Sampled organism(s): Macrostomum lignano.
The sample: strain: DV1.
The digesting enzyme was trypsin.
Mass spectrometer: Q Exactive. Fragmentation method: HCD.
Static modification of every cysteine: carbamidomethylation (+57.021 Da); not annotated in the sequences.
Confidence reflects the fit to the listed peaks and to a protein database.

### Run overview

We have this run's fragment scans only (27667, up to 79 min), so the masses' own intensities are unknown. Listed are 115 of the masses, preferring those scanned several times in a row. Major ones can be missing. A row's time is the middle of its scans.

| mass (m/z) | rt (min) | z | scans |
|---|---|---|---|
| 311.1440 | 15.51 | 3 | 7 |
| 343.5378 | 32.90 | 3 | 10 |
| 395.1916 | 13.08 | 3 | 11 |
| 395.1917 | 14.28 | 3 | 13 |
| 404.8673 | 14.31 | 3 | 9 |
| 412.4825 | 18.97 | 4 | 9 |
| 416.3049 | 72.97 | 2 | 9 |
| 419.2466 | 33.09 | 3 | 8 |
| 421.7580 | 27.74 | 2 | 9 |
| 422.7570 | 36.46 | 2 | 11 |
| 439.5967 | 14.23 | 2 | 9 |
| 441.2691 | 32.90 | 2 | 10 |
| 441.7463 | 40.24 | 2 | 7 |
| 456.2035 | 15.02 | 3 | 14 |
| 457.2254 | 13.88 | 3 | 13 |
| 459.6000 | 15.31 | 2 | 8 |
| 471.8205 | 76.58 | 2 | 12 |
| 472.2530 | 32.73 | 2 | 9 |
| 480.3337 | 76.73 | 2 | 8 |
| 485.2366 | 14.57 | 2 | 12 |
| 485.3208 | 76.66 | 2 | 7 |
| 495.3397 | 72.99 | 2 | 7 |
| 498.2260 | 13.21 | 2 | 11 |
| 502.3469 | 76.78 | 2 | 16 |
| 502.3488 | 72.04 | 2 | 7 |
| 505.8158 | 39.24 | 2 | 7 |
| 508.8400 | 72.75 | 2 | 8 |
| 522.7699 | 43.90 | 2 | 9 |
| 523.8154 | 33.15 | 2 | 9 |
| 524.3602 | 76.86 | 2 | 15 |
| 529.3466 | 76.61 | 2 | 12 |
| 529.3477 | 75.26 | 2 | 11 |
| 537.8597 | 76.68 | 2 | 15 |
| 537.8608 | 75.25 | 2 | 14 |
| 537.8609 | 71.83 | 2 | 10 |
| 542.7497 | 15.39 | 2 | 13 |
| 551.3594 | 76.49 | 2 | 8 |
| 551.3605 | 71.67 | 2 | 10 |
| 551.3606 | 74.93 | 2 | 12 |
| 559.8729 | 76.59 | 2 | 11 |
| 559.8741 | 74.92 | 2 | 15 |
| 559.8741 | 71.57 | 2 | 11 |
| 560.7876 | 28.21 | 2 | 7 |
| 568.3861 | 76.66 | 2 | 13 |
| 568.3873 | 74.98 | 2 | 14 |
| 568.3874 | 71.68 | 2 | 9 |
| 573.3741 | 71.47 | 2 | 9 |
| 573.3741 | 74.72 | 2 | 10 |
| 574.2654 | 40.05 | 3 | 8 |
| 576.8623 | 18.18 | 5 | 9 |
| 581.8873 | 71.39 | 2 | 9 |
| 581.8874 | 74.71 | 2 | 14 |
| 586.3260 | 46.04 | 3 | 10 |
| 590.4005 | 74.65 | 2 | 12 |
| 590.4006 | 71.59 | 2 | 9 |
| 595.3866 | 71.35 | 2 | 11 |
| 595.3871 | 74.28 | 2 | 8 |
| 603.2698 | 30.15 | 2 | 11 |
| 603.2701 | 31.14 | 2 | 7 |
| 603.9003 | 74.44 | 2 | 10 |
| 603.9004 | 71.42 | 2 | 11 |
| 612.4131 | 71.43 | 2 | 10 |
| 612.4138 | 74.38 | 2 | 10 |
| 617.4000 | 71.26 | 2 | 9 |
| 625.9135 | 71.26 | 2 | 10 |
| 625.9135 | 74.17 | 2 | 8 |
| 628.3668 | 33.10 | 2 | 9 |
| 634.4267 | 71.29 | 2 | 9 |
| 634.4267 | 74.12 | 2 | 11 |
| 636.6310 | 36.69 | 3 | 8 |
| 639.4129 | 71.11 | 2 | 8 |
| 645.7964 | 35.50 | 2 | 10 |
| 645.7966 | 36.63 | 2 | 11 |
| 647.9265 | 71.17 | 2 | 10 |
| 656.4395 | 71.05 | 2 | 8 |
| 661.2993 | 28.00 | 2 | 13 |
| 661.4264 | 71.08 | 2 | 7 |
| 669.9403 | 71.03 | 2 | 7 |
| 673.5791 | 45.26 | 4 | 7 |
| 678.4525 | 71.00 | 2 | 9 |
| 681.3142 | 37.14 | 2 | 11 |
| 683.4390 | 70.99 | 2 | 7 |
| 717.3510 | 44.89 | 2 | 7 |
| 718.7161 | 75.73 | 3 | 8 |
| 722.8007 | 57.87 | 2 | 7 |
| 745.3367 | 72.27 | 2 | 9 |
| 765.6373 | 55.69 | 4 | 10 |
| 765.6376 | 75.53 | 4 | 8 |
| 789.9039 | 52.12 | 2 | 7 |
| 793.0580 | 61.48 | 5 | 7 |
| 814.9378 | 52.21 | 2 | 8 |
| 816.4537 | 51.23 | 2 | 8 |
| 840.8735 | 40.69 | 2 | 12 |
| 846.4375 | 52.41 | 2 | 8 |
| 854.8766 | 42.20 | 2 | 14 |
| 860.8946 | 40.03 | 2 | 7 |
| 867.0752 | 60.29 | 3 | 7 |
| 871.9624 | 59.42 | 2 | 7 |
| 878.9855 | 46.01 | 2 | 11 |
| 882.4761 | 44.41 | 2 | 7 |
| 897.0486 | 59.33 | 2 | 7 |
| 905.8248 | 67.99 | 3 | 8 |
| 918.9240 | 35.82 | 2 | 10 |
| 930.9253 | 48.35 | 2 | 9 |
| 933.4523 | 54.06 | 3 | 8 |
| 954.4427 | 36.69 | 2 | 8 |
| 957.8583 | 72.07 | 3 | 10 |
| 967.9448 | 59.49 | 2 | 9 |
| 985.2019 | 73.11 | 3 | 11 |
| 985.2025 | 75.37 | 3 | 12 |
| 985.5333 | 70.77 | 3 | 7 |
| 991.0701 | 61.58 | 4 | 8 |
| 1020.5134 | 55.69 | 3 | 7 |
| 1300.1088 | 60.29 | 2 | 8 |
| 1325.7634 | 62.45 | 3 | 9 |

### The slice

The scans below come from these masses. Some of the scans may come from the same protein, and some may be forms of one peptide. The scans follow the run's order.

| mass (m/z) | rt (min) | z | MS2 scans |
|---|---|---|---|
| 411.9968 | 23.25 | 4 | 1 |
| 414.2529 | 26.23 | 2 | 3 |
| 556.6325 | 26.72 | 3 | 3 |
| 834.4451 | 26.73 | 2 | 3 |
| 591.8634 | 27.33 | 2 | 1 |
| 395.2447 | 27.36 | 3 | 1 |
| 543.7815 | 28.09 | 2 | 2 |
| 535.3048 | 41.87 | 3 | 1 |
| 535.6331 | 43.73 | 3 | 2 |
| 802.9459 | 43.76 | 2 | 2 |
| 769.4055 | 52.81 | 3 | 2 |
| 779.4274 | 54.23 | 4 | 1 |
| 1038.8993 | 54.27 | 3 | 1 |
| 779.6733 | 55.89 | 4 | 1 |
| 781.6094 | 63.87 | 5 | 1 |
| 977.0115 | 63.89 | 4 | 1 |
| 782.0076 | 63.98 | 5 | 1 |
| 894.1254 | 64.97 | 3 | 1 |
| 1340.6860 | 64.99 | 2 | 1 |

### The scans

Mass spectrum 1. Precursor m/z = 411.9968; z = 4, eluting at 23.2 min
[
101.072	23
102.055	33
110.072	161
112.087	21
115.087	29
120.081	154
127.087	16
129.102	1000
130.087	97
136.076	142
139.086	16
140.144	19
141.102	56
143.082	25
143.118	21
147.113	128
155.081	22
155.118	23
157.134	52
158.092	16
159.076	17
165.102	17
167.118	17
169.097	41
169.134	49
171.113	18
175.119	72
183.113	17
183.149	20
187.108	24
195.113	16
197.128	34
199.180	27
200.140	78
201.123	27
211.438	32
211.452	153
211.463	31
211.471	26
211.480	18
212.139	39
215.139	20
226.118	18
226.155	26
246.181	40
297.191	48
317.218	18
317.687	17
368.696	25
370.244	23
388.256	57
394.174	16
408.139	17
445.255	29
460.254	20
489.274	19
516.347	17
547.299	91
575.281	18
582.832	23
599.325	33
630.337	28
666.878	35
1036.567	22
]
Matched peaks:
imm E	102.055
y1-18	129.102
y1-17	130.087
imm Y	136.076
y1	147.113
a2	157.134
b2-18	167.118
b4-17(2+)	197.128
y2	246.181
y3	317.218
y4-18	370.244
y4	388.256
y5	516.347
y10(2+)	582.832
y12(2+)	666.878
y9	1036.567
Call: LAKPAKYDEIKAAVK
How sure: confident
From: a variant or close relative of Uncharacterized protein (BOX15_Mlig029440g2, A0A267F303)

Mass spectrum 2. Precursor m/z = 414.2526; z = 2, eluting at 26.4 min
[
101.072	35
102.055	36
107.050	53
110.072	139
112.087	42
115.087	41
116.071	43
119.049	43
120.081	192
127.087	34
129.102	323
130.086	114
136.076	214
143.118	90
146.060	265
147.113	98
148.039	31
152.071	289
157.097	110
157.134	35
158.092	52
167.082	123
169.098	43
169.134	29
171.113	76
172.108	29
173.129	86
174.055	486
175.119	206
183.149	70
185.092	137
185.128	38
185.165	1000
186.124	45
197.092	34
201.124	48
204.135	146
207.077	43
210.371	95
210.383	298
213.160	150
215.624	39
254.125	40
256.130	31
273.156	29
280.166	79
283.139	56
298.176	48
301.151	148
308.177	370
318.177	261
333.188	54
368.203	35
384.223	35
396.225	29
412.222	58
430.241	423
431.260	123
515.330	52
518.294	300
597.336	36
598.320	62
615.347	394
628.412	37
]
Matched peaks:
y1-18	129.102
y1-17	130.086
y1	147.113
a2	185.165
y2-18	186.124
y2	204.135
b2	213.160
internal IPS-18	280.166
internal IPS	298.176
y3-17	301.151
y6(2+)	308.177
y3	318.177
internal PSLN	412.222
y4	431.260
y5	518.294
y6-18	597.336
y6-17	598.320
y6	615.347
Call: VIPSLNGK
How sure: confident
From: Uncharacterized protein (BOX15_Mlig029440g2, A0A267F303)

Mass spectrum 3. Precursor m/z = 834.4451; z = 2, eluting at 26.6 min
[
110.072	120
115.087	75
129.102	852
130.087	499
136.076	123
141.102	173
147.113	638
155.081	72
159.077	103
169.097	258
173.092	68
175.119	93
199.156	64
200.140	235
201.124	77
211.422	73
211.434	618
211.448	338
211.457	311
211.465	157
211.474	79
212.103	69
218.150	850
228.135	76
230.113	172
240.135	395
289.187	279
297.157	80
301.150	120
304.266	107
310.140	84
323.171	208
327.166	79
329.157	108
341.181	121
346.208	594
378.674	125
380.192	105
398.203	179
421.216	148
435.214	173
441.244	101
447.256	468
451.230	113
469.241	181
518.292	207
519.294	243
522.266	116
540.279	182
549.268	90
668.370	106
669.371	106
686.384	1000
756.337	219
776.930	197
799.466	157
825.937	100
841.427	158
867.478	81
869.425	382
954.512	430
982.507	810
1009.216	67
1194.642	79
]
Matched peaks:
y1-18	129.102
y1-17	130.087
internal PA-28	141.102
y1	147.113
internal AT-18	155.081
internal TG	159.077
internal PA	169.097
internal AT	173.092
y2-18	200.140
y2-17	201.124
internal ATG-18	212.103
y2	218.150
internal NI	228.135
internal ATG	230.113
internal PAA	240.135
y3	289.187
internal AATG	301.150
b3	329.157
internal PAAT	341.181
y4	346.208
internal PAATG	398.203
b9(2+)	435.214
y5	447.256
internal PAATGA	469.241
y6	518.292
b11(2+)	540.279
y8-18	668.370
y8	686.384
b8	756.337
y17(2+)	776.930
y9	799.466
precursor-17(2+)	825.937
a9	841.427
b9	869.425
a10	954.512
b10	982.507
y13-17	1194.642
Call: DGRGAGQNIIPAATGAAK
How sure: confident
From: Uncharacterized protein (BOX15_Mlig029440g2, A0A267F303)

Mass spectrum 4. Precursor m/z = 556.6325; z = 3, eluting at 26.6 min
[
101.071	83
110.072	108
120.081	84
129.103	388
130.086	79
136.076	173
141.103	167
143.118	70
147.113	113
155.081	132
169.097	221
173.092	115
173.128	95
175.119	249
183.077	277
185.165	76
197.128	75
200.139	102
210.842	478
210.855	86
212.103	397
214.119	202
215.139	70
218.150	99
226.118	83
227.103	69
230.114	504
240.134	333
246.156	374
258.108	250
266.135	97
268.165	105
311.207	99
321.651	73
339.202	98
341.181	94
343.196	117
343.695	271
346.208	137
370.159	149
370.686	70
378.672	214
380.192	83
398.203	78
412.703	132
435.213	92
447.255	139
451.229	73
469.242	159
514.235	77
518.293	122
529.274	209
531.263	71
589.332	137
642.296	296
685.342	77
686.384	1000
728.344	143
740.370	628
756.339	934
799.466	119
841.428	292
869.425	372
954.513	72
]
Same neutral mass as scan 3, at another charge and at about the same time. The peaks in common include that scan's b9(2+), y1, y2, y4, y5, y6, y8 and y9.
Matched peaks:
imm Q	101.071
y1-18	129.103
y1-17	130.086
y1	147.113
y2-18	200.139
internal ATG-18	212.103
y2	218.150
internal ATG	230.114
internal PAA	240.134
b7(2+)	321.651
internal PAAT	341.181
y8(2+)	343.695
y4	346.208
b8-17(2+)	370.159
b8(2+)	378.672
internal PAATG	398.203
b9(2+)	435.213
y5	447.255
internal PAATGA	469.242
b6	514.235
y6	518.293
y7	589.332
b7	642.296
y8	686.384
a8	728.344
b8	756.339
y9	799.466
a9	841.428
b9	869.425
Call: DGRGAGQNIIPAATGAAK
How sure: confident
From: Uncharacterized protein (BOX15_Mlig029440g2, A0A267F303)

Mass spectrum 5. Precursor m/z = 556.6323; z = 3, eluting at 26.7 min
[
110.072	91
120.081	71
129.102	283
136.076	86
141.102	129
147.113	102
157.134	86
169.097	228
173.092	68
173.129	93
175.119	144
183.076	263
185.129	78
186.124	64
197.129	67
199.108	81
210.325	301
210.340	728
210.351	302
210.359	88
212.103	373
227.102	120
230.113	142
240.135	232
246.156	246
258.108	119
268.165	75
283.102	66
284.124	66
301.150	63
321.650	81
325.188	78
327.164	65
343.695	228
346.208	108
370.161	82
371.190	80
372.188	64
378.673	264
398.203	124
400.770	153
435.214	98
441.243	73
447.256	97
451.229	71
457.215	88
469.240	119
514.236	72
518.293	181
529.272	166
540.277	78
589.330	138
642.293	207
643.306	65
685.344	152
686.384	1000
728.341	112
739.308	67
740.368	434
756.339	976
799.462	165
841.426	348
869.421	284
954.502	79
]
Same neutral mass as scan 3, at another charge and at about the same time. Shared peaks include that scan's b9(2+), b11(2+), y1, y4, y5, y6, y8 and y9.
Matched peaks:
y1-18	129.102
y1	147.113
internal ATG-18	212.103
internal ATG	230.113
internal PAA	240.135
internal AATG	301.150
b7(2+)	321.650
y8(2+)	343.695
y4	346.208
b8-17(2+)	370.161
b8(2+)	378.673
internal PAATG	398.203
b9(2+)	435.214
y5	447.256
b5	457.215
internal PAATGA	469.240
b6	514.236
y6	518.293
b11(2+)	540.277
y7	589.330
b7	642.293
y8	686.384
a8	728.341
b8-17	739.308
b8	756.339
y9	799.462
a9	841.426
b9	869.421
Call: DGRGAGQNIIPAATGAAK
How sure: confident
From: Uncharacterized protein (BOX15_Mlig029440g2, A0A267F303)

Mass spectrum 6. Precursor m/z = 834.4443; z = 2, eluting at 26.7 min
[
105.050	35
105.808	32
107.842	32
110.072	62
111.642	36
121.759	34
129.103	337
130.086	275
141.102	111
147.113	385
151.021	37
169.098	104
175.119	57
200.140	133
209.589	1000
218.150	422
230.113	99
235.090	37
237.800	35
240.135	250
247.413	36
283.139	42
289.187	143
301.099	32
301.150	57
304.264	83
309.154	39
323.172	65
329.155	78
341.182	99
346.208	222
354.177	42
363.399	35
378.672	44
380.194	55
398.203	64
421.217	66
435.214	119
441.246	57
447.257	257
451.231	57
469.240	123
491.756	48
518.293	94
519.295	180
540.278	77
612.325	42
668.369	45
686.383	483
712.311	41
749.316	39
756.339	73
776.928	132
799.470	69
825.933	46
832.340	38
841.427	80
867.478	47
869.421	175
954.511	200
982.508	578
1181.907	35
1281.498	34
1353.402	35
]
Same neutral mass as scan 5, in a different charge state and at about the same time. Recurring here: that scan's b9(2+), b11(2+), y1, y4, y5, y6, y8 and y9.
Matched peaks:
y1-18	129.103
y1-17	130.086
internal PA-28	141.102
y1	147.113
internal PA	169.098
y2-18	200.140
y2	218.150
internal ATG	230.113
internal PAA	240.135
y3	289.187
internal AATG	301.150
b3	329.155
internal PAAT	341.182
y4	346.208
internal PAATG	398.203
b9(2+)	435.214
y5	447.257
internal PAATGA	469.240
b10(2+)	491.756
y6	518.293
b11(2+)	540.278
y8-18	668.369
y8	686.383
b8	756.339
y17(2+)	776.928
y9	799.470
precursor-17(2+)	825.933
a9	841.427
b9	869.421
a10	954.511
b10	982.508
Call: DGRGAGQNIIPAATGAAK
How sure: confident
From: Uncharacterized protein (BOX15_Mlig029440g2, A0A267F303)

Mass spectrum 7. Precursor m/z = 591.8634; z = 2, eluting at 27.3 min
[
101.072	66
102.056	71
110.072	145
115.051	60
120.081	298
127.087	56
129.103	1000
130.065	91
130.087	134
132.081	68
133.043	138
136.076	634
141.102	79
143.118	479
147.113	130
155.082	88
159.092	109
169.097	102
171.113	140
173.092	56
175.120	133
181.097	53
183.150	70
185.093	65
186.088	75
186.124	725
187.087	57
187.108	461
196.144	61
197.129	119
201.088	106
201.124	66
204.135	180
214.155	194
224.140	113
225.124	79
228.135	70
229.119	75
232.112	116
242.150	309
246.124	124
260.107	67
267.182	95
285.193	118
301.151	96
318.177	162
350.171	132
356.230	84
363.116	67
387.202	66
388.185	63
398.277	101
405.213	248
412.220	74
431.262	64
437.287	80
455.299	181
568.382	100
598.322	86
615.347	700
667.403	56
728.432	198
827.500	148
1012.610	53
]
Relative to scan 2, the neutral mass is about 355.22 Da heavier. The peaks in common include scan 2's y1, y2, y3, y4 and y6. Shifted by that mass: that scan's b2 to 568.382 (b6 here).
Matched peaks:
y1-18	129.103
y1-17	130.087
a2	143.118
y1	147.113
b2	171.113
y2-18	186.124
y2-17	187.108
y2	204.135
b3	228.135
internal VGK	285.193
y3-17	301.151
y3	318.177
b4	356.230
internal GKVI	398.277
internal PSLN	412.220
y4	431.262
b5-18	437.287
b5	455.299
b6	568.382
y6-17	598.322
y6	615.347
y7	728.432
y8	827.500
y10	1012.610
Call: AVGKVIPSLNGK
How sure: confident
From: Uncharacterized protein (BOX15_Mlig029440g2, A0A267F303)

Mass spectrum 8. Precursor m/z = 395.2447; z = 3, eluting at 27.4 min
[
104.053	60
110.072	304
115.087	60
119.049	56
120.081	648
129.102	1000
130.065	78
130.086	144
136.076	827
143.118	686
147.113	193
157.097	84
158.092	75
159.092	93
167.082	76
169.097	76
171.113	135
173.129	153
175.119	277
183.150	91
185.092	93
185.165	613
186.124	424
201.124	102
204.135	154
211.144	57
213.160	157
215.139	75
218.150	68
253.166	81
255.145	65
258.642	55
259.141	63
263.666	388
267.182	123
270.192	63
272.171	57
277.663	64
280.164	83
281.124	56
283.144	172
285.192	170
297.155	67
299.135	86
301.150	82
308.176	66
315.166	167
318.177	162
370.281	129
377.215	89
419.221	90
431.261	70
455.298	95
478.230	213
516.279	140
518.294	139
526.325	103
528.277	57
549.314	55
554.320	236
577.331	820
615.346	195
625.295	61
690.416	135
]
Matched peaks:
y1-18	129.102
y1-17	130.086
a2	143.118
y1	147.113
b2	171.113
y2-18	186.124
y2	204.135
y3-17	301.150
y6(2+)	308.176
y3	318.177
y4	431.261
b5	455.298
y5	518.294
y6	615.346
Call: AVGKVIPSLNGK picked at isotope +1
How sure: confident
From: Uncharacterized protein (BOX15_Mlig029440g2, A0A267F303)

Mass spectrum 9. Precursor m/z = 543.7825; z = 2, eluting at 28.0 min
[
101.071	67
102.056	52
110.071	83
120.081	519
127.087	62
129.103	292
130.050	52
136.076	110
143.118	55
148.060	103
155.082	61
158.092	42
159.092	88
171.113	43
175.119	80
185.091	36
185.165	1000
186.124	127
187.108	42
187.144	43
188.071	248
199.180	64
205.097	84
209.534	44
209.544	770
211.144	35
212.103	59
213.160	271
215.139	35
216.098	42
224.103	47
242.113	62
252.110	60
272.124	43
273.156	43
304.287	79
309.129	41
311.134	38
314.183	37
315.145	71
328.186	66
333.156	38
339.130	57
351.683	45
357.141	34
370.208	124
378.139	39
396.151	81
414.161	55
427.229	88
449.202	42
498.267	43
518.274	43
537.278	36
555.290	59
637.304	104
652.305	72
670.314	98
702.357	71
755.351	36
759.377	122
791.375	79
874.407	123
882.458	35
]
Matched peaks:
imm Q	101.071
imm W	159.092
a2	185.165
y1	205.097
b2	213.160
internal GPS-18	224.103
internal GPS	242.113
internal VDG	272.124
internal SGK	273.156
internal GKQ	314.183
y2-18	315.145
b3	328.186
y2	333.156
y6(2+)	351.683
internal DGPS	357.141
internal PSGK	370.208
internal PSGKQ	498.267
y4	518.274
y6	702.357
y7	759.377
y8	874.407
b9	882.458
Call: IVDGPSGKQW
How sure: confident
From: Uncharacterized protein (BOX15_Mlig029440g2, A0A267F303)

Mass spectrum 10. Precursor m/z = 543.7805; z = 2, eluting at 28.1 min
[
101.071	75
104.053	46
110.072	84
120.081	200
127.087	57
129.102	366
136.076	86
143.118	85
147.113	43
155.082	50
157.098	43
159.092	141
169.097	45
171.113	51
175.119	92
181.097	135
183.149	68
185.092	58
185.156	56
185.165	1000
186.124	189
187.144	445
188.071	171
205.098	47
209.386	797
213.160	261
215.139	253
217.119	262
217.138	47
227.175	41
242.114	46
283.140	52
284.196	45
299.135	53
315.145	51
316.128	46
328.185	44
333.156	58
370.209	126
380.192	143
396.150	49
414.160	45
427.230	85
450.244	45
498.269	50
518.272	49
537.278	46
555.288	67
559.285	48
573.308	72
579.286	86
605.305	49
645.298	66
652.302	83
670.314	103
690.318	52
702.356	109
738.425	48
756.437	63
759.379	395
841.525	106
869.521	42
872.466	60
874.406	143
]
Same precursor as scan 9 and at about the same time. Shared peaks include scan 9's b2, b3, y1, y2, y4, y6, y7 and y8.
Matched peaks:
imm Q	101.071
imm W	159.092
a2	185.165
y1	205.098
b2	213.160
internal GPS	242.114
internal GPSG	299.135
y2-18	315.145
y2-17	316.128
b3	328.185
y2	333.156
internal PSGK	370.209
y7(2+)	380.192
internal PSGKQ	498.269
y4	518.272
y5	605.305
y6	702.356
y7	759.379
y8	874.406
Call: IVDGPSGKQW
How sure: confident
From: Uncharacterized protein (BOX15_Mlig029440g2, A0A267F303)

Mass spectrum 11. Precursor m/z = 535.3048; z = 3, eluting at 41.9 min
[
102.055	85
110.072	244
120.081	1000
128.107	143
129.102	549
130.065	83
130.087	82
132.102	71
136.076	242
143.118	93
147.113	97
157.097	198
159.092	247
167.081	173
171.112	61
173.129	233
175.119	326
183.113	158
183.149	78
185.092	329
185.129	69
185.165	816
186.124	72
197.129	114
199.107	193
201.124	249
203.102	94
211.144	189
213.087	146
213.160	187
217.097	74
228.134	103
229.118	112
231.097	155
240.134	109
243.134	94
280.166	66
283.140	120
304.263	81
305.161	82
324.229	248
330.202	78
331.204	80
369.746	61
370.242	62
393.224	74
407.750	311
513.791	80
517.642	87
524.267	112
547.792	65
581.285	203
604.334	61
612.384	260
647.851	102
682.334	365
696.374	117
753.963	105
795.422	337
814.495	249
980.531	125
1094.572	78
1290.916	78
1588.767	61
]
Compared with scan 2, this peptide measures about 776.40 Da heavier. The peaks in common include that scan's b2. Shifted by that mass, divided by the ion's charge: that scan's y2 to 980.531 (y9 here), y3 to 1094.572 (y10 here), y6(2+) to 696.374 (y13(2+) here).
Matched peaks:
imm F	120.081
y1	175.119
a2	185.165
b2	213.160
y2-17	305.161
y3	393.224
y4	524.267
y10(2+)	547.792
y5	581.285
y11(2+)	604.334
y12(2+)	647.851
y6	682.334
y13(2+)	696.374
y7	795.422
y9	980.531
y10	1094.572
Call: VIPSLNGKLTGMAFR
How sure: confident
From: Uncharacterized protein (BOX15_Mlig029440g2, A0A267F303)

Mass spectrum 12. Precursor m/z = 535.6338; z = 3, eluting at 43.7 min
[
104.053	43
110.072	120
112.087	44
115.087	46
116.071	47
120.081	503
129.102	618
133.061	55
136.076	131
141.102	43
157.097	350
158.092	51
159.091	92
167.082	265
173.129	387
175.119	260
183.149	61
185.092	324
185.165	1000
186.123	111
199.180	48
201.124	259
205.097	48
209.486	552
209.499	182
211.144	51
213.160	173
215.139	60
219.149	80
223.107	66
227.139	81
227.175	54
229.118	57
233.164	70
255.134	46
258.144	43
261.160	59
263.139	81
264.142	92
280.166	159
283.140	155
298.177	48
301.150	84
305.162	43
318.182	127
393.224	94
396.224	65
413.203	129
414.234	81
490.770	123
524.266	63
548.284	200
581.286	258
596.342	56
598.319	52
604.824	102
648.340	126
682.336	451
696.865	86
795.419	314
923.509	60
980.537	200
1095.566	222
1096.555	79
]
Compared with scan 11, the neutral mass is about 0.99 Da heavier. Shared peaks include scan 11's b2, y1, y3, y4, y5, y6, y7 and y9. Moved by the same mass, divided by the ion's charge: scan 11's y10 to 1095.566, y10(2+) to 548.284, y11(2+) to 604.824, y12(2+) to 648.340, y13(2+) to 696.865.
Matched peaks:
imm M	104.053
imm R-17	112.087
imm F	120.081
internal PS-28	157.097
y1-17	158.092
internal PS-18	167.082
internal SL-28	173.129
y1	175.119
internal IP-28	183.149
internal PS	185.092
a2	185.165
internal GK	186.123
internal SL	201.124
internal IP	211.144
b2	213.160
internal LT	215.139
internal LN(deam)	229.118
internal IPS-18	280.166
internal IPS	298.177
internal N(deam)GK	301.150
y2-17	305.162
y3	393.224
internal PSLN(deam)	413.203
internal LN(deam)GK	414.234
y9(2+)	490.770
y4	524.266
y10(2+)	548.284
y5	581.286
b12-17(2+)	598.319
y11(2+)	604.824
y12(2+)	648.340
y6	682.336
y13(2+)	696.865
y7	795.419
y8	923.509
y9	980.537
y10	1095.566
Call: VIPSLN(deam)GKLTGMAFR
How sure: confident
From: Uncharacterized protein (BOX15_Mlig029440g2, A0A267F303)

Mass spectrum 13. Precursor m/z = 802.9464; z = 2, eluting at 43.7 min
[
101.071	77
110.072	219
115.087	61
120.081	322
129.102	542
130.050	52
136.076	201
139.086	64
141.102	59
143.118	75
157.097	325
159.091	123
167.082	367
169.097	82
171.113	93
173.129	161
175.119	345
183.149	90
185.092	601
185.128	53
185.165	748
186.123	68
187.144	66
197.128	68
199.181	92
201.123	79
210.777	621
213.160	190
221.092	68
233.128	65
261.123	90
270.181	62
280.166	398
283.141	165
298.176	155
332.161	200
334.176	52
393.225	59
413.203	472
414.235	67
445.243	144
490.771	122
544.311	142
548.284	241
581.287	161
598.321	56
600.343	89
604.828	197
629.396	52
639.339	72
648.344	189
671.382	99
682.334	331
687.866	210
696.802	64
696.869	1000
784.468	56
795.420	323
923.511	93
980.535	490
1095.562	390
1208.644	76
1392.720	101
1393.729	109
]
Same neutral mass as scan 12, in a different charge state and at about the same time. Recurring here: that scan's y8, y9, y9(2+), y10, y10(2+), y11(2+), y12(2+) and y13(2+).
Matched peaks:
imm F	120.081
internal PS-28	157.097
internal PS-18	167.082
internal SL-28	173.129
y1	175.119
internal PS	185.092
a2	185.165
internal GK	186.123
internal SL	201.123
b2	213.160
internal IPS-18	280.166
internal IPS	298.176
y3	393.225
internal PSLN(deam)	413.203
internal LN(deam)GK	414.235
y9(2+)	490.771
y10(2+)	548.284
y5	581.287
b12-17(2+)	598.321
y11(2+)	604.828
y12-18(2+)	639.339
y12(2+)	648.344
y6	682.334
y13-18(2+)	687.866
y13(2+)	696.869
y7	795.420
y8	923.511
y9	980.535
y10	1095.562
y11	1208.644
y13	1392.720
y13 13C	1393.729
Call: VIPSLN(deam)GKLTGMAFR
How sure: confident
From: Uncharacterized protein (BOX15_Mlig029440g2, A0A267F303)

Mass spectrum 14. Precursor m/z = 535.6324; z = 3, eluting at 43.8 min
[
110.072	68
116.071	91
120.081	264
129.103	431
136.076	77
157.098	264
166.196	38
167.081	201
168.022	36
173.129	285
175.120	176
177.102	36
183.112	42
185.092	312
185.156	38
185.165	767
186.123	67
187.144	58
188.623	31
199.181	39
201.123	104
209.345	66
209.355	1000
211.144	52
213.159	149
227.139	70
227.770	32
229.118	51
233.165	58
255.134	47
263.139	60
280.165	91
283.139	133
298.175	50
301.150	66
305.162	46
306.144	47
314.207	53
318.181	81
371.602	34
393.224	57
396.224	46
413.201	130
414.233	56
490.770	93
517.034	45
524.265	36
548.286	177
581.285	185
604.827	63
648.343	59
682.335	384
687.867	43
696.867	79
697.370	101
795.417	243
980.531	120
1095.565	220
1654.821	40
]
Same neutral mass as scan 13, at another charge and at about the same time. Shared peaks include that scan's y7, y9, y9(2+), y10, y10(2+), y11(2+), y12(2+) and y13(2+).
Matched peaks:
imm F	120.081
internal PS-28	157.098
internal PS-18	167.081
internal SL-28	173.129
y1	175.120
internal SL-18	183.112
internal PS	185.092
a2	185.165
internal GK	186.123
internal SL	201.123
internal IP	211.144
b2	213.159
internal LN(deam)	229.118
internal IPS-18	280.165
internal IPS	298.175
internal N(deam)GK	301.150
y2-17	305.162
y3	393.224
internal PSLN(deam)	413.201
internal LN(deam)GK	414.233
y9(2+)	490.770
y4	524.265
y10(2+)	548.286
y5	581.285
y11(2+)	604.827
y12(2+)	648.343
y6	682.335
y13-18(2+)	687.867
y13(2+)	696.867
y13(2+) 13C	697.370
y7	795.417
y9	980.531
y10	1095.565
Call: VIPSLN(deam)GKLTGMAFR
How sure: confident
From: Uncharacterized protein (BOX15_Mlig029440g2, A0A267F303)

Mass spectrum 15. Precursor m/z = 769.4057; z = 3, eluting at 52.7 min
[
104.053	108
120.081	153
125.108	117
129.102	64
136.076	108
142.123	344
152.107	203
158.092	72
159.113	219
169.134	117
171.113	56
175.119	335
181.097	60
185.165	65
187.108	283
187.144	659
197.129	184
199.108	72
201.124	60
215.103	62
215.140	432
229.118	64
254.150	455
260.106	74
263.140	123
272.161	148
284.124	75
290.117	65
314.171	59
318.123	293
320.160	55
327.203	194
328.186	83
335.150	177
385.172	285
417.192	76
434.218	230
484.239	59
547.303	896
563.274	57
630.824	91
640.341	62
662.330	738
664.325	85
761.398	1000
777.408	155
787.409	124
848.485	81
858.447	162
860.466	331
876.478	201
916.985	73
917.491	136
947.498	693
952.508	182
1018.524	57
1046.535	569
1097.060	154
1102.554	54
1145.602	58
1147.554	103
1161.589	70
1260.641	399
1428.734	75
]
Matched peaks:
imm M	104.053
imm F	120.081
y1-17	158.092
internal VS-28	159.113
internal PT-28	171.113
y1	175.119
internal PT-18	181.097
internal VS	187.108
a2	187.144
b2-18	197.129
internal PT	199.108
internal DL-28	201.124
internal DV	215.103
b2	215.140
internal DL	229.118
b3-18	254.150
internal VC	260.106
b3	272.161
internal TGM	290.117
internal VVD	314.171
y2-17	318.123
internal VDL	328.186
y2	335.150
internal PTAD	385.172
y3-17	417.192
y3	434.218
internal PTADV	484.239
y4	547.303
b12(2+)	630.824
y5	662.330
y6	761.398
b7	777.408
a8	848.485
y7	860.466
b8	876.478
y16(2+)	916.985
y16(2+) 13C	917.491
y8	947.498
y17(2+)	952.508
y19(2+)	1046.535
y20(2+)	1097.060
y10	1161.589
b12	1260.641
b14-18	1428.734
Call: LTGMAFRVPTADVSVVDLVCR
How sure: confident
From: Uncharacterized protein (BOX15_Mlig029440g2, A0A267F303)

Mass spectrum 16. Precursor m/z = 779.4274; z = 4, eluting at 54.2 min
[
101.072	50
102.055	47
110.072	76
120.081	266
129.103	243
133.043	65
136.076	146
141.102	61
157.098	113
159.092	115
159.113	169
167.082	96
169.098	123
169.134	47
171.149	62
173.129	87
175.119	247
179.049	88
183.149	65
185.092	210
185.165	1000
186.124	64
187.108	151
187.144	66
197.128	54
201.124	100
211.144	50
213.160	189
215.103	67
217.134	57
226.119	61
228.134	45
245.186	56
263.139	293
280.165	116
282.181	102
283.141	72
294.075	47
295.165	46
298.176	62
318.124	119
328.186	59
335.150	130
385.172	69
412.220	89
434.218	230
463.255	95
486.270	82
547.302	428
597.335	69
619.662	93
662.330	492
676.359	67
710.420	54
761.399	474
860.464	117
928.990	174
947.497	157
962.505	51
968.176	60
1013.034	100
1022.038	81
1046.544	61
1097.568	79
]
Against scan 15, this peptide measures about 808.49 Da heavier. Recurring here: that scan's y2, y3, y4, y5, y6, y7, y8 and y19(2+).
Matched peaks:
imm F	120.081
imm C(cam)	133.043
internal PS-28	157.098
internal VS-28	159.113
internal PS-18	167.082
internal VS-18	169.098
internal VP-28	169.134
internal SL-28	173.129
y1	175.119
internal IP-28	183.149
internal PS	185.092
a2	185.165
internal GK	186.124
internal VS	187.108
internal VP	197.128
internal SL	201.124
internal IP	211.144
b2	213.160
internal DV	215.103
internal LN	228.134
internal IPS-18	280.165
internal IPS	298.176
y2-17	318.124
internal VDL	328.186
y2	335.150
internal PTAD	385.172
internal PSLN	412.220
y3	434.218
y4	547.302
b12-18(2+)	597.335
y5	662.330
y6	761.399
y7	860.464
y8	947.497
y27(3+)	968.176
y19(2+)	1046.544
Call: VIPSLNGKLTGMAFRVPTADVSVVDLVCR
How sure: probable
From: Uncharacterized protein (BOX15_Mlig029440g2, A0A267F303)

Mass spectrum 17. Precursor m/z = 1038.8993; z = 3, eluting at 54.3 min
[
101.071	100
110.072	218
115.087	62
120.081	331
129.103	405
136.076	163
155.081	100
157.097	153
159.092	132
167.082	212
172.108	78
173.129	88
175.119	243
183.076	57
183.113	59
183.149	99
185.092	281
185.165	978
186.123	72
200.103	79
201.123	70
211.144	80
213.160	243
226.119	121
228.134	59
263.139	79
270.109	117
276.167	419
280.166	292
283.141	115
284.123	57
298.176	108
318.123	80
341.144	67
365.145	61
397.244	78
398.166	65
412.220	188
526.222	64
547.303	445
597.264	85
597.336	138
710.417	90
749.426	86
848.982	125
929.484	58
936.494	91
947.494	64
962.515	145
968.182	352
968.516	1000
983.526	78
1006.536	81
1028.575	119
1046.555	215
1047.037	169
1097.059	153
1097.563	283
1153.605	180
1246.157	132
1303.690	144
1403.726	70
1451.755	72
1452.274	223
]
Same neutral mass as scan 16, at another charge and at about the same time. Shared peaks include scan 16's b2, y1, y4, y8 and y27(3+).
Matched peaks:
imm F	120.081
y1	175.119
a2	185.165
b2	213.160
internal IPS-18	280.166
internal IPS	298.176
y2-17	318.123
b4	397.244
internal PSLN	412.220
y4	547.303
b12-18(2+)	597.336
y8-18	929.484
y8	947.494
y27(3+)	968.182
y27(3+) 13C	968.516
y9-18	1028.575
y9	1046.555
y20(2+)	1097.059
y20(2+) 13C	1097.563
y21(2+)	1153.605
y23(2+)	1246.157
y27(2+)	1451.755
Call: VIPSLNGKLTGMAFRVPTADVSVVDLVCR
How sure: probable
From: Uncharacterized protein (BOX15_Mlig029440g2, A0A267F303)

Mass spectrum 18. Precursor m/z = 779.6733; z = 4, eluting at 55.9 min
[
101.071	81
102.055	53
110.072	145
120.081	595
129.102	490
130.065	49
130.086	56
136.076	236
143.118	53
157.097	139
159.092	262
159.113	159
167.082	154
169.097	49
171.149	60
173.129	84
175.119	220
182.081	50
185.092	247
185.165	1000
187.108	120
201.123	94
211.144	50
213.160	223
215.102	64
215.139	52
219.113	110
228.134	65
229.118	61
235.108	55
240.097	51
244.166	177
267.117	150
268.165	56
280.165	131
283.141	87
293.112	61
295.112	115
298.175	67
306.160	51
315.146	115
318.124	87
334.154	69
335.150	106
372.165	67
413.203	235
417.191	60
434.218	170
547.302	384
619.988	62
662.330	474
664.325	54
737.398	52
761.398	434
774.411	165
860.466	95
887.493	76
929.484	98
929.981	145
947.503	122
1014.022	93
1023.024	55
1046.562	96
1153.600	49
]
Relative to scan 16, this peptide measures about 0.98 Da heavier. The peaks in common include that scan's y1, y2, y3, y4, y5, y6, y7 and y8.
Matched peaks:
imm F	120.081
internal PS-28	157.097
internal VS-28	159.113
internal PS-18	167.082
internal VS-18	169.097
internal SL-28	173.129
y1	175.119
internal PS	185.092
a2	185.165
internal VS	187.108
internal SL	201.123
internal IP	211.144
b2	213.160
internal DV	215.102
internal LT	215.139
internal AF	219.113
internal LN(deam)	229.118
internal IPS-18	280.165
internal IPS	298.175
y2-17	318.124
y2	335.150
internal PSLN(deam)	413.203
y3-17	417.191
y3	434.218
y4	547.302
y5	662.330
y6	761.398
y7	860.466
y8-18	929.484
y8	947.503
y9	1046.562
y21(2+)	1153.600
Call: VIPSLN(deam)GKLTGMAFRVPTADVSVVDLVCR
How sure: likely
Other contenders: VIPSLNGKLTGMAFRVPTADVSVVDLVCR picked at isotope +1 [unlikely]
The 1 Da shift has two readings: isotope or deamidation.
From: Uncharacterized protein (BOX15_Mlig029440g2, A0A267F303)

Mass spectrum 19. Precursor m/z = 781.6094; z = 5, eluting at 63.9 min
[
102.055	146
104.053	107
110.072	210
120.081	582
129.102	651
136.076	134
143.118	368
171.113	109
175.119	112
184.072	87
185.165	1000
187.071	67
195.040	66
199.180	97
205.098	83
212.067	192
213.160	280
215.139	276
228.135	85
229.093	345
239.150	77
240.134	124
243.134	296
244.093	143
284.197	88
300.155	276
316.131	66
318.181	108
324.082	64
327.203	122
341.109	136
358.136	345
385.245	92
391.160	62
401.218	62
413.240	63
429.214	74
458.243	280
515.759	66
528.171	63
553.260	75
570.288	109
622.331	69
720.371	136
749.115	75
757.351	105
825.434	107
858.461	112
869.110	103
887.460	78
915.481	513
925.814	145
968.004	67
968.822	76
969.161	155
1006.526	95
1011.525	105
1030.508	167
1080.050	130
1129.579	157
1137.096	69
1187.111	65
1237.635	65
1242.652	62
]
Matched peaks:
imm E	102.055
imm M	104.053
imm H	110.072
imm F	120.081
imm Y	136.076
internal GI-28	143.118
internal GI	171.113
y1	175.119
a2	185.165
internal EG	187.071
internal FG	205.098
b2	213.160
internal TI	215.139
internal IN	228.135
internal NN	229.093
internal LE	243.134
internal NE	244.093
internal GIL	284.197
internal LEG	300.155
internal FGI	318.181
b3	327.203
internal NNE	358.136
internal NEF	391.160
internal GILE	413.240
y8(2+)	458.243
y9(2+)	515.759
b5-17	553.260
b5	570.288
y19(3+)	720.371
b7-17	757.351
y22(3+)	825.434
y7	858.461
y23(3+)	869.110
b8	887.460
y8	915.481
b25(3+)	925.814
y17(2+)	968.004
y26(3+)	968.822
y26(3+) 13C	969.161
y27(3+)	1006.526
y18(2+)	1011.525
y9	1030.508
y19(2+)	1080.050
b10	1129.579
y21(2+)	1187.111
y22(2+)	1237.635
y11	1242.652
Call: VINNEFGILEGLMTTIHSYTATQKIVDGPSGKQWR
How sure: confident
From: Uncharacterized protein (BOX15_Mlig029440g2, A0A267F303)

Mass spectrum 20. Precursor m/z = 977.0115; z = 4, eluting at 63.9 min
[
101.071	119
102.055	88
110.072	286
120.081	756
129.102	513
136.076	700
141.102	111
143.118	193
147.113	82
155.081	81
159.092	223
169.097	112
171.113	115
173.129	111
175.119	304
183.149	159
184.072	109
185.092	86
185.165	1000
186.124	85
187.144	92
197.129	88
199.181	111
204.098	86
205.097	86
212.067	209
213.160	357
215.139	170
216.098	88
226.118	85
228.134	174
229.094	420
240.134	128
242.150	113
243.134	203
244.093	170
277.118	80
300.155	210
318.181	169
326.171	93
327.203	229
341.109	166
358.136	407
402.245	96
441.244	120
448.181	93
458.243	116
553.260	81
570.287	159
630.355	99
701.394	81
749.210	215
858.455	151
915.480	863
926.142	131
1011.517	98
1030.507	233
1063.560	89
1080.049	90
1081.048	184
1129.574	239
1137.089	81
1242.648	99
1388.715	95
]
Matched peaks:
imm Q	101.071
imm E	102.055
imm H	110.072
imm F	120.081
imm Y	136.076
internal GI-28	143.118
internal GP	155.081
imm W	159.092
internal GI	171.113
y1	175.119
internal PS	185.092
a2	185.165
internal GK	186.124
internal TI-28	187.144
internal TI-18	197.129
internal FG	205.097
b2	213.160
internal TI	215.139
internal NE-28	216.098
internal IN	228.134
internal NN	229.094
internal LE	243.134
internal NE	244.093
internal EF	277.118
internal LEG	300.155
internal FGI	318.181
b3	327.203
internal NNE	358.136
b4	441.244
internal NEFG	448.181
y8(2+)	458.243
b5-17	553.260
b5	570.287
y7	858.455
y8	915.480
y18(2+)	1011.517
y9	1030.507
y19(2+)	1080.049
b10	1129.574
y11	1242.648
Call: VINNEFGILEGLMTTIHSYTATQKIVDGPSGKQWR picked at isotope +1
How sure: probable
From: Uncharacterized protein (BOX15_Mlig029440g2, A0A267F303)

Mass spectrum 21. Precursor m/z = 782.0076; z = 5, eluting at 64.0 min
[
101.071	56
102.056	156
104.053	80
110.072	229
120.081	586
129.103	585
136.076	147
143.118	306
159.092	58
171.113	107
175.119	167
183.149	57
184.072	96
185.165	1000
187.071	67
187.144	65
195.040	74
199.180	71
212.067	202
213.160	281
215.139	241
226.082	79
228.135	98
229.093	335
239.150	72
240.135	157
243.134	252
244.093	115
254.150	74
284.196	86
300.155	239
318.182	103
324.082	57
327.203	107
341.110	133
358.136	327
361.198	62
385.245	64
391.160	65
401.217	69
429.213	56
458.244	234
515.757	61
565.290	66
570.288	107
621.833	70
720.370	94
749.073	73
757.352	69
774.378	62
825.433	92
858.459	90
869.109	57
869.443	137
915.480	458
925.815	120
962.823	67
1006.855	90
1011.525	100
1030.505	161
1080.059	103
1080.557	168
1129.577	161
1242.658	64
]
Matched peaks:
imm Q	101.071
imm E	102.056
imm M	104.053
imm H	110.072
imm F	120.081
imm Y	136.076
internal GI-28	143.118
imm W	159.092
internal GI	171.113
y1	175.119
a2	185.165
internal EG	187.071
internal TI-28	187.144
b2	213.160
internal TI	215.139
internal NE-18	226.082
internal IN	228.135
internal NN	229.093
internal LE	243.134
internal NE	244.093
internal GIL	284.196
internal LEG	300.155
internal FGI	318.182
b3	327.203
internal NNE	358.136
y2	361.198
internal NEF	391.160
internal SGKQ	401.217
y8(2+)	458.244
y9(2+)	515.757
y10(2+)	565.290
b5	570.288
y11(2+)	621.833
y19(3+)	720.370
b7-17	757.352
b7	774.378
y22(3+)	825.433
y7	858.459
y23(3+)	869.109
b8-18	869.443
y8	915.480
b25(3+)	925.815
y18(2+)	1011.525
y9	1030.505
y19(2+)	1080.059
y19(2+) 13C	1080.557
y11	1242.658
Call: VINNEFGILEGLMTTIHSYTATQKIVDGPSGKQWR picked at isotope +2
How sure: probable
From: Uncharacterized protein (BOX15_Mlig029440g2, A0A267F303)

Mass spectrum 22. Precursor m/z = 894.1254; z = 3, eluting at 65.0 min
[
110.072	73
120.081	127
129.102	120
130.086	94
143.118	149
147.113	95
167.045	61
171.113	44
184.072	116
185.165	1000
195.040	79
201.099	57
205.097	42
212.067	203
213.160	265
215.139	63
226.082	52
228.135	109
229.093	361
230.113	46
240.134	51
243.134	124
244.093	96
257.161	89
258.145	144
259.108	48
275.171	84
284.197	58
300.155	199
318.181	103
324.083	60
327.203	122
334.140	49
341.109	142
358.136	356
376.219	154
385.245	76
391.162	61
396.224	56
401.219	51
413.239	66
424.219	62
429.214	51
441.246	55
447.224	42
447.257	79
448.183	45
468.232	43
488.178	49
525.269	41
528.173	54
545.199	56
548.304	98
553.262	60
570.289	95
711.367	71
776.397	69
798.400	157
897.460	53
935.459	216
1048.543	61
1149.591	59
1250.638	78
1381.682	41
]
Relative to scan 19, this peptide measures about 1223.66 Da lighter. Shared peaks include scan 19's b2, b3 and b5. Shifted by that mass, divided by the ion's charge: scan 19's y19(2+) to 468.232 (y8(2+) here).
Matched peaks:
imm H	110.072
imm F	120.081
y1-18	129.102
y1-17	130.086
internal GI-28	143.118
y1	147.113
internal GI	171.113
a2	185.165
internal NN-28	201.099
internal FG	205.097
b2	213.160
internal TI	215.139
internal NE-18	226.082
internal IN	228.135
internal NN	229.093
internal TQ	230.113
internal LE	243.134
internal NE	244.093
y2-18	257.161
y2-17	258.145
y2	275.171
internal GIL	284.197
internal LEG	300.155
internal FGI	318.181
b3	327.203
internal EFG	334.140
internal NNE	358.136
y3	376.219
internal NEF	391.162
internal GILE	413.239
b4-17	424.219
b4	441.246
internal EFGI	447.224
y4	447.257
internal NEFG	448.183
y8(2+)	468.232
y5	548.304
b5-17	553.262
b5	570.289
y6	711.367
y14(2+)	776.397
y7	798.400
y16(2+)	897.460
y8	935.459
y9	1048.543
y10	1149.591
y11	1250.638
y12	1381.682
Call: VINNEFGILEGLMTTIHSYTATQK
How sure: confident
From: Uncharacterized protein (BOX15_Mlig029440g2, A0A267F303)

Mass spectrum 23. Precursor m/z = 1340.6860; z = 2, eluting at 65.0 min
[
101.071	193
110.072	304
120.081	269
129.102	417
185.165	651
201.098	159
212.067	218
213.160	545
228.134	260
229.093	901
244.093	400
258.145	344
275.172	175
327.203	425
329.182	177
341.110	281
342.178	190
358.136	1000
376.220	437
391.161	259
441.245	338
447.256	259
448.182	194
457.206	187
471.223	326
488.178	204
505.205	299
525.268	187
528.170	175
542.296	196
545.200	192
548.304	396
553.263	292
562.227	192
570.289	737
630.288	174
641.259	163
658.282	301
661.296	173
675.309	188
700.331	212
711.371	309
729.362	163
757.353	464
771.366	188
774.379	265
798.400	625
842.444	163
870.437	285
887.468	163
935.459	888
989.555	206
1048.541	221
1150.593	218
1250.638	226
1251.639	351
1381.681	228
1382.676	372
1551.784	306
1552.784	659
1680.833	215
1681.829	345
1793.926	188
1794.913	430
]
The same neutral mass as scan 22, in a different charge state and at about the same time. Recurring here: scan 22's y4, y5, y6, y7, y8, y9, y11 and y12.
Matched peaks:
imm Q	101.071
imm H	110.072
imm F	120.081
y1-18	129.102
a2	185.165
internal NN-28	201.098
b2	213.160
internal IN	228.134
internal NN	229.093
internal NE	244.093
y2-17	258.145
y2	275.172
b3	327.203
internal INN	342.178
internal NNE	358.136
y3	376.220
internal NEF	391.161
b4	441.245
y4	447.256
internal NEFG	448.182
internal INNE	471.223
internal NNEF	505.205
a5	542.296
y5	548.304
b5-17	553.263
b5	570.289
b6-17	700.331
y6	711.371
b7-17	757.353
b7	774.379
y7	798.400
b8-17	870.437
b8	887.468
y8	935.459
y9	1048.541
y11	1250.638
y12	1381.681
y12 13C	1382.676
y14	1551.784
y15	1680.833
y15 13C	1681.829
y16	1793.926
Call: VINNEFGILEGLMTTIHSYTATQK
How sure: confident
From: Uncharacterized protein (BOX15_Mlig029440g2, A0A267F303)

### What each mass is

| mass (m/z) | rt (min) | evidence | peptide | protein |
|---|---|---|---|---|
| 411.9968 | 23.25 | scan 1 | LAKPAKYDEIKAAVK | a variant or close relative of Uncharacterized protein (A0A267F303) |
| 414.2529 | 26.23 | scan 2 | VIPSLNGK | Uncharacterized protein (A0A267F303) |
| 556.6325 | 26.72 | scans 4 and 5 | DGRGAGQNIIPAATGAAK | Uncharacterized protein (A0A267F303) |
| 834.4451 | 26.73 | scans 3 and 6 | DGRGAGQNIIPAATGAAK | Uncharacterized protein (A0A267F303) |
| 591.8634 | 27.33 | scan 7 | AVGKVIPSLNGK | Uncharacterized protein (A0A267F303) |
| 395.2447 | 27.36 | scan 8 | AVGKVIPSLNGK picked at isotope +1 | Uncharacterized protein (A0A267F303) |
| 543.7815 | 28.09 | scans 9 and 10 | IVDGPSGKQW | Uncharacterized protein (A0A267F303) |
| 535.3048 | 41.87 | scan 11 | VIPSLNGKLTGMAFR | Uncharacterized protein (A0A267F303) |
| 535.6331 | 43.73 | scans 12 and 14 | VIPSLN(deam)GKLTGMAFR | Uncharacterized protein (A0A267F303) |
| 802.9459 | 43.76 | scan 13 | VIPSLN(deam)GKLTGMAFR | Uncharacterized protein (A0A267F303) |
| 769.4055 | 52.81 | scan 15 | LTGMAFRVPTADVSVVDLVCR | Uncharacterized protein (A0A267F303) |
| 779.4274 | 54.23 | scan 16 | VIPSLNGKLTGMAFRVPTADVSVVDLVCR | Uncharacterized protein (A0A267F303) |
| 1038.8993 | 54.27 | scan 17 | VIPSLNGKLTGMAFRVPTADVSVVDLVCR | Uncharacterized protein (A0A267F303) |
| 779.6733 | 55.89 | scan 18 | VIPSLN(deam)GKLTGMAFRVPTADVSVVDLVCR (uncertain) | Uncharacterized protein (A0A267F303) |
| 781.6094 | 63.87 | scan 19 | VINNEFGILEGLMTTIHSYTATQKIVDGPSGKQWR | Uncharacterized protein (A0A267F303) |
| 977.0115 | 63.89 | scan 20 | VINNEFGILEGLMTTIHSYTATQKIVDGPSGKQWR picked at isotope +1 | Uncharacterized protein (A0A267F303) |
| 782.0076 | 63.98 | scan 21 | VINNEFGILEGLMTTIHSYTATQKIVDGPSGKQWR picked at isotope +2 | Uncharacterized protein (A0A267F303) |
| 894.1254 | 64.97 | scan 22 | VINNEFGILEGLMTTIHSYTATQK | Uncharacterized protein (A0A267F303) |
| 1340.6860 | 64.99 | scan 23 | VINNEFGILEGLMTTIHSYTATQK | Uncharacterized protein (A0A267F303) |

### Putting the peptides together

- Scans 1, 2, 3, 4, 5, 6, 7, 8, 9, 10, 11, 12, 13, 14, 15, 16, 17, 18, 19, 20, 21, 22 and 23: 10 peptides of Uncharacterized protein (BOX15_Mlig029440g2, A0A267F303) or of its close relatives.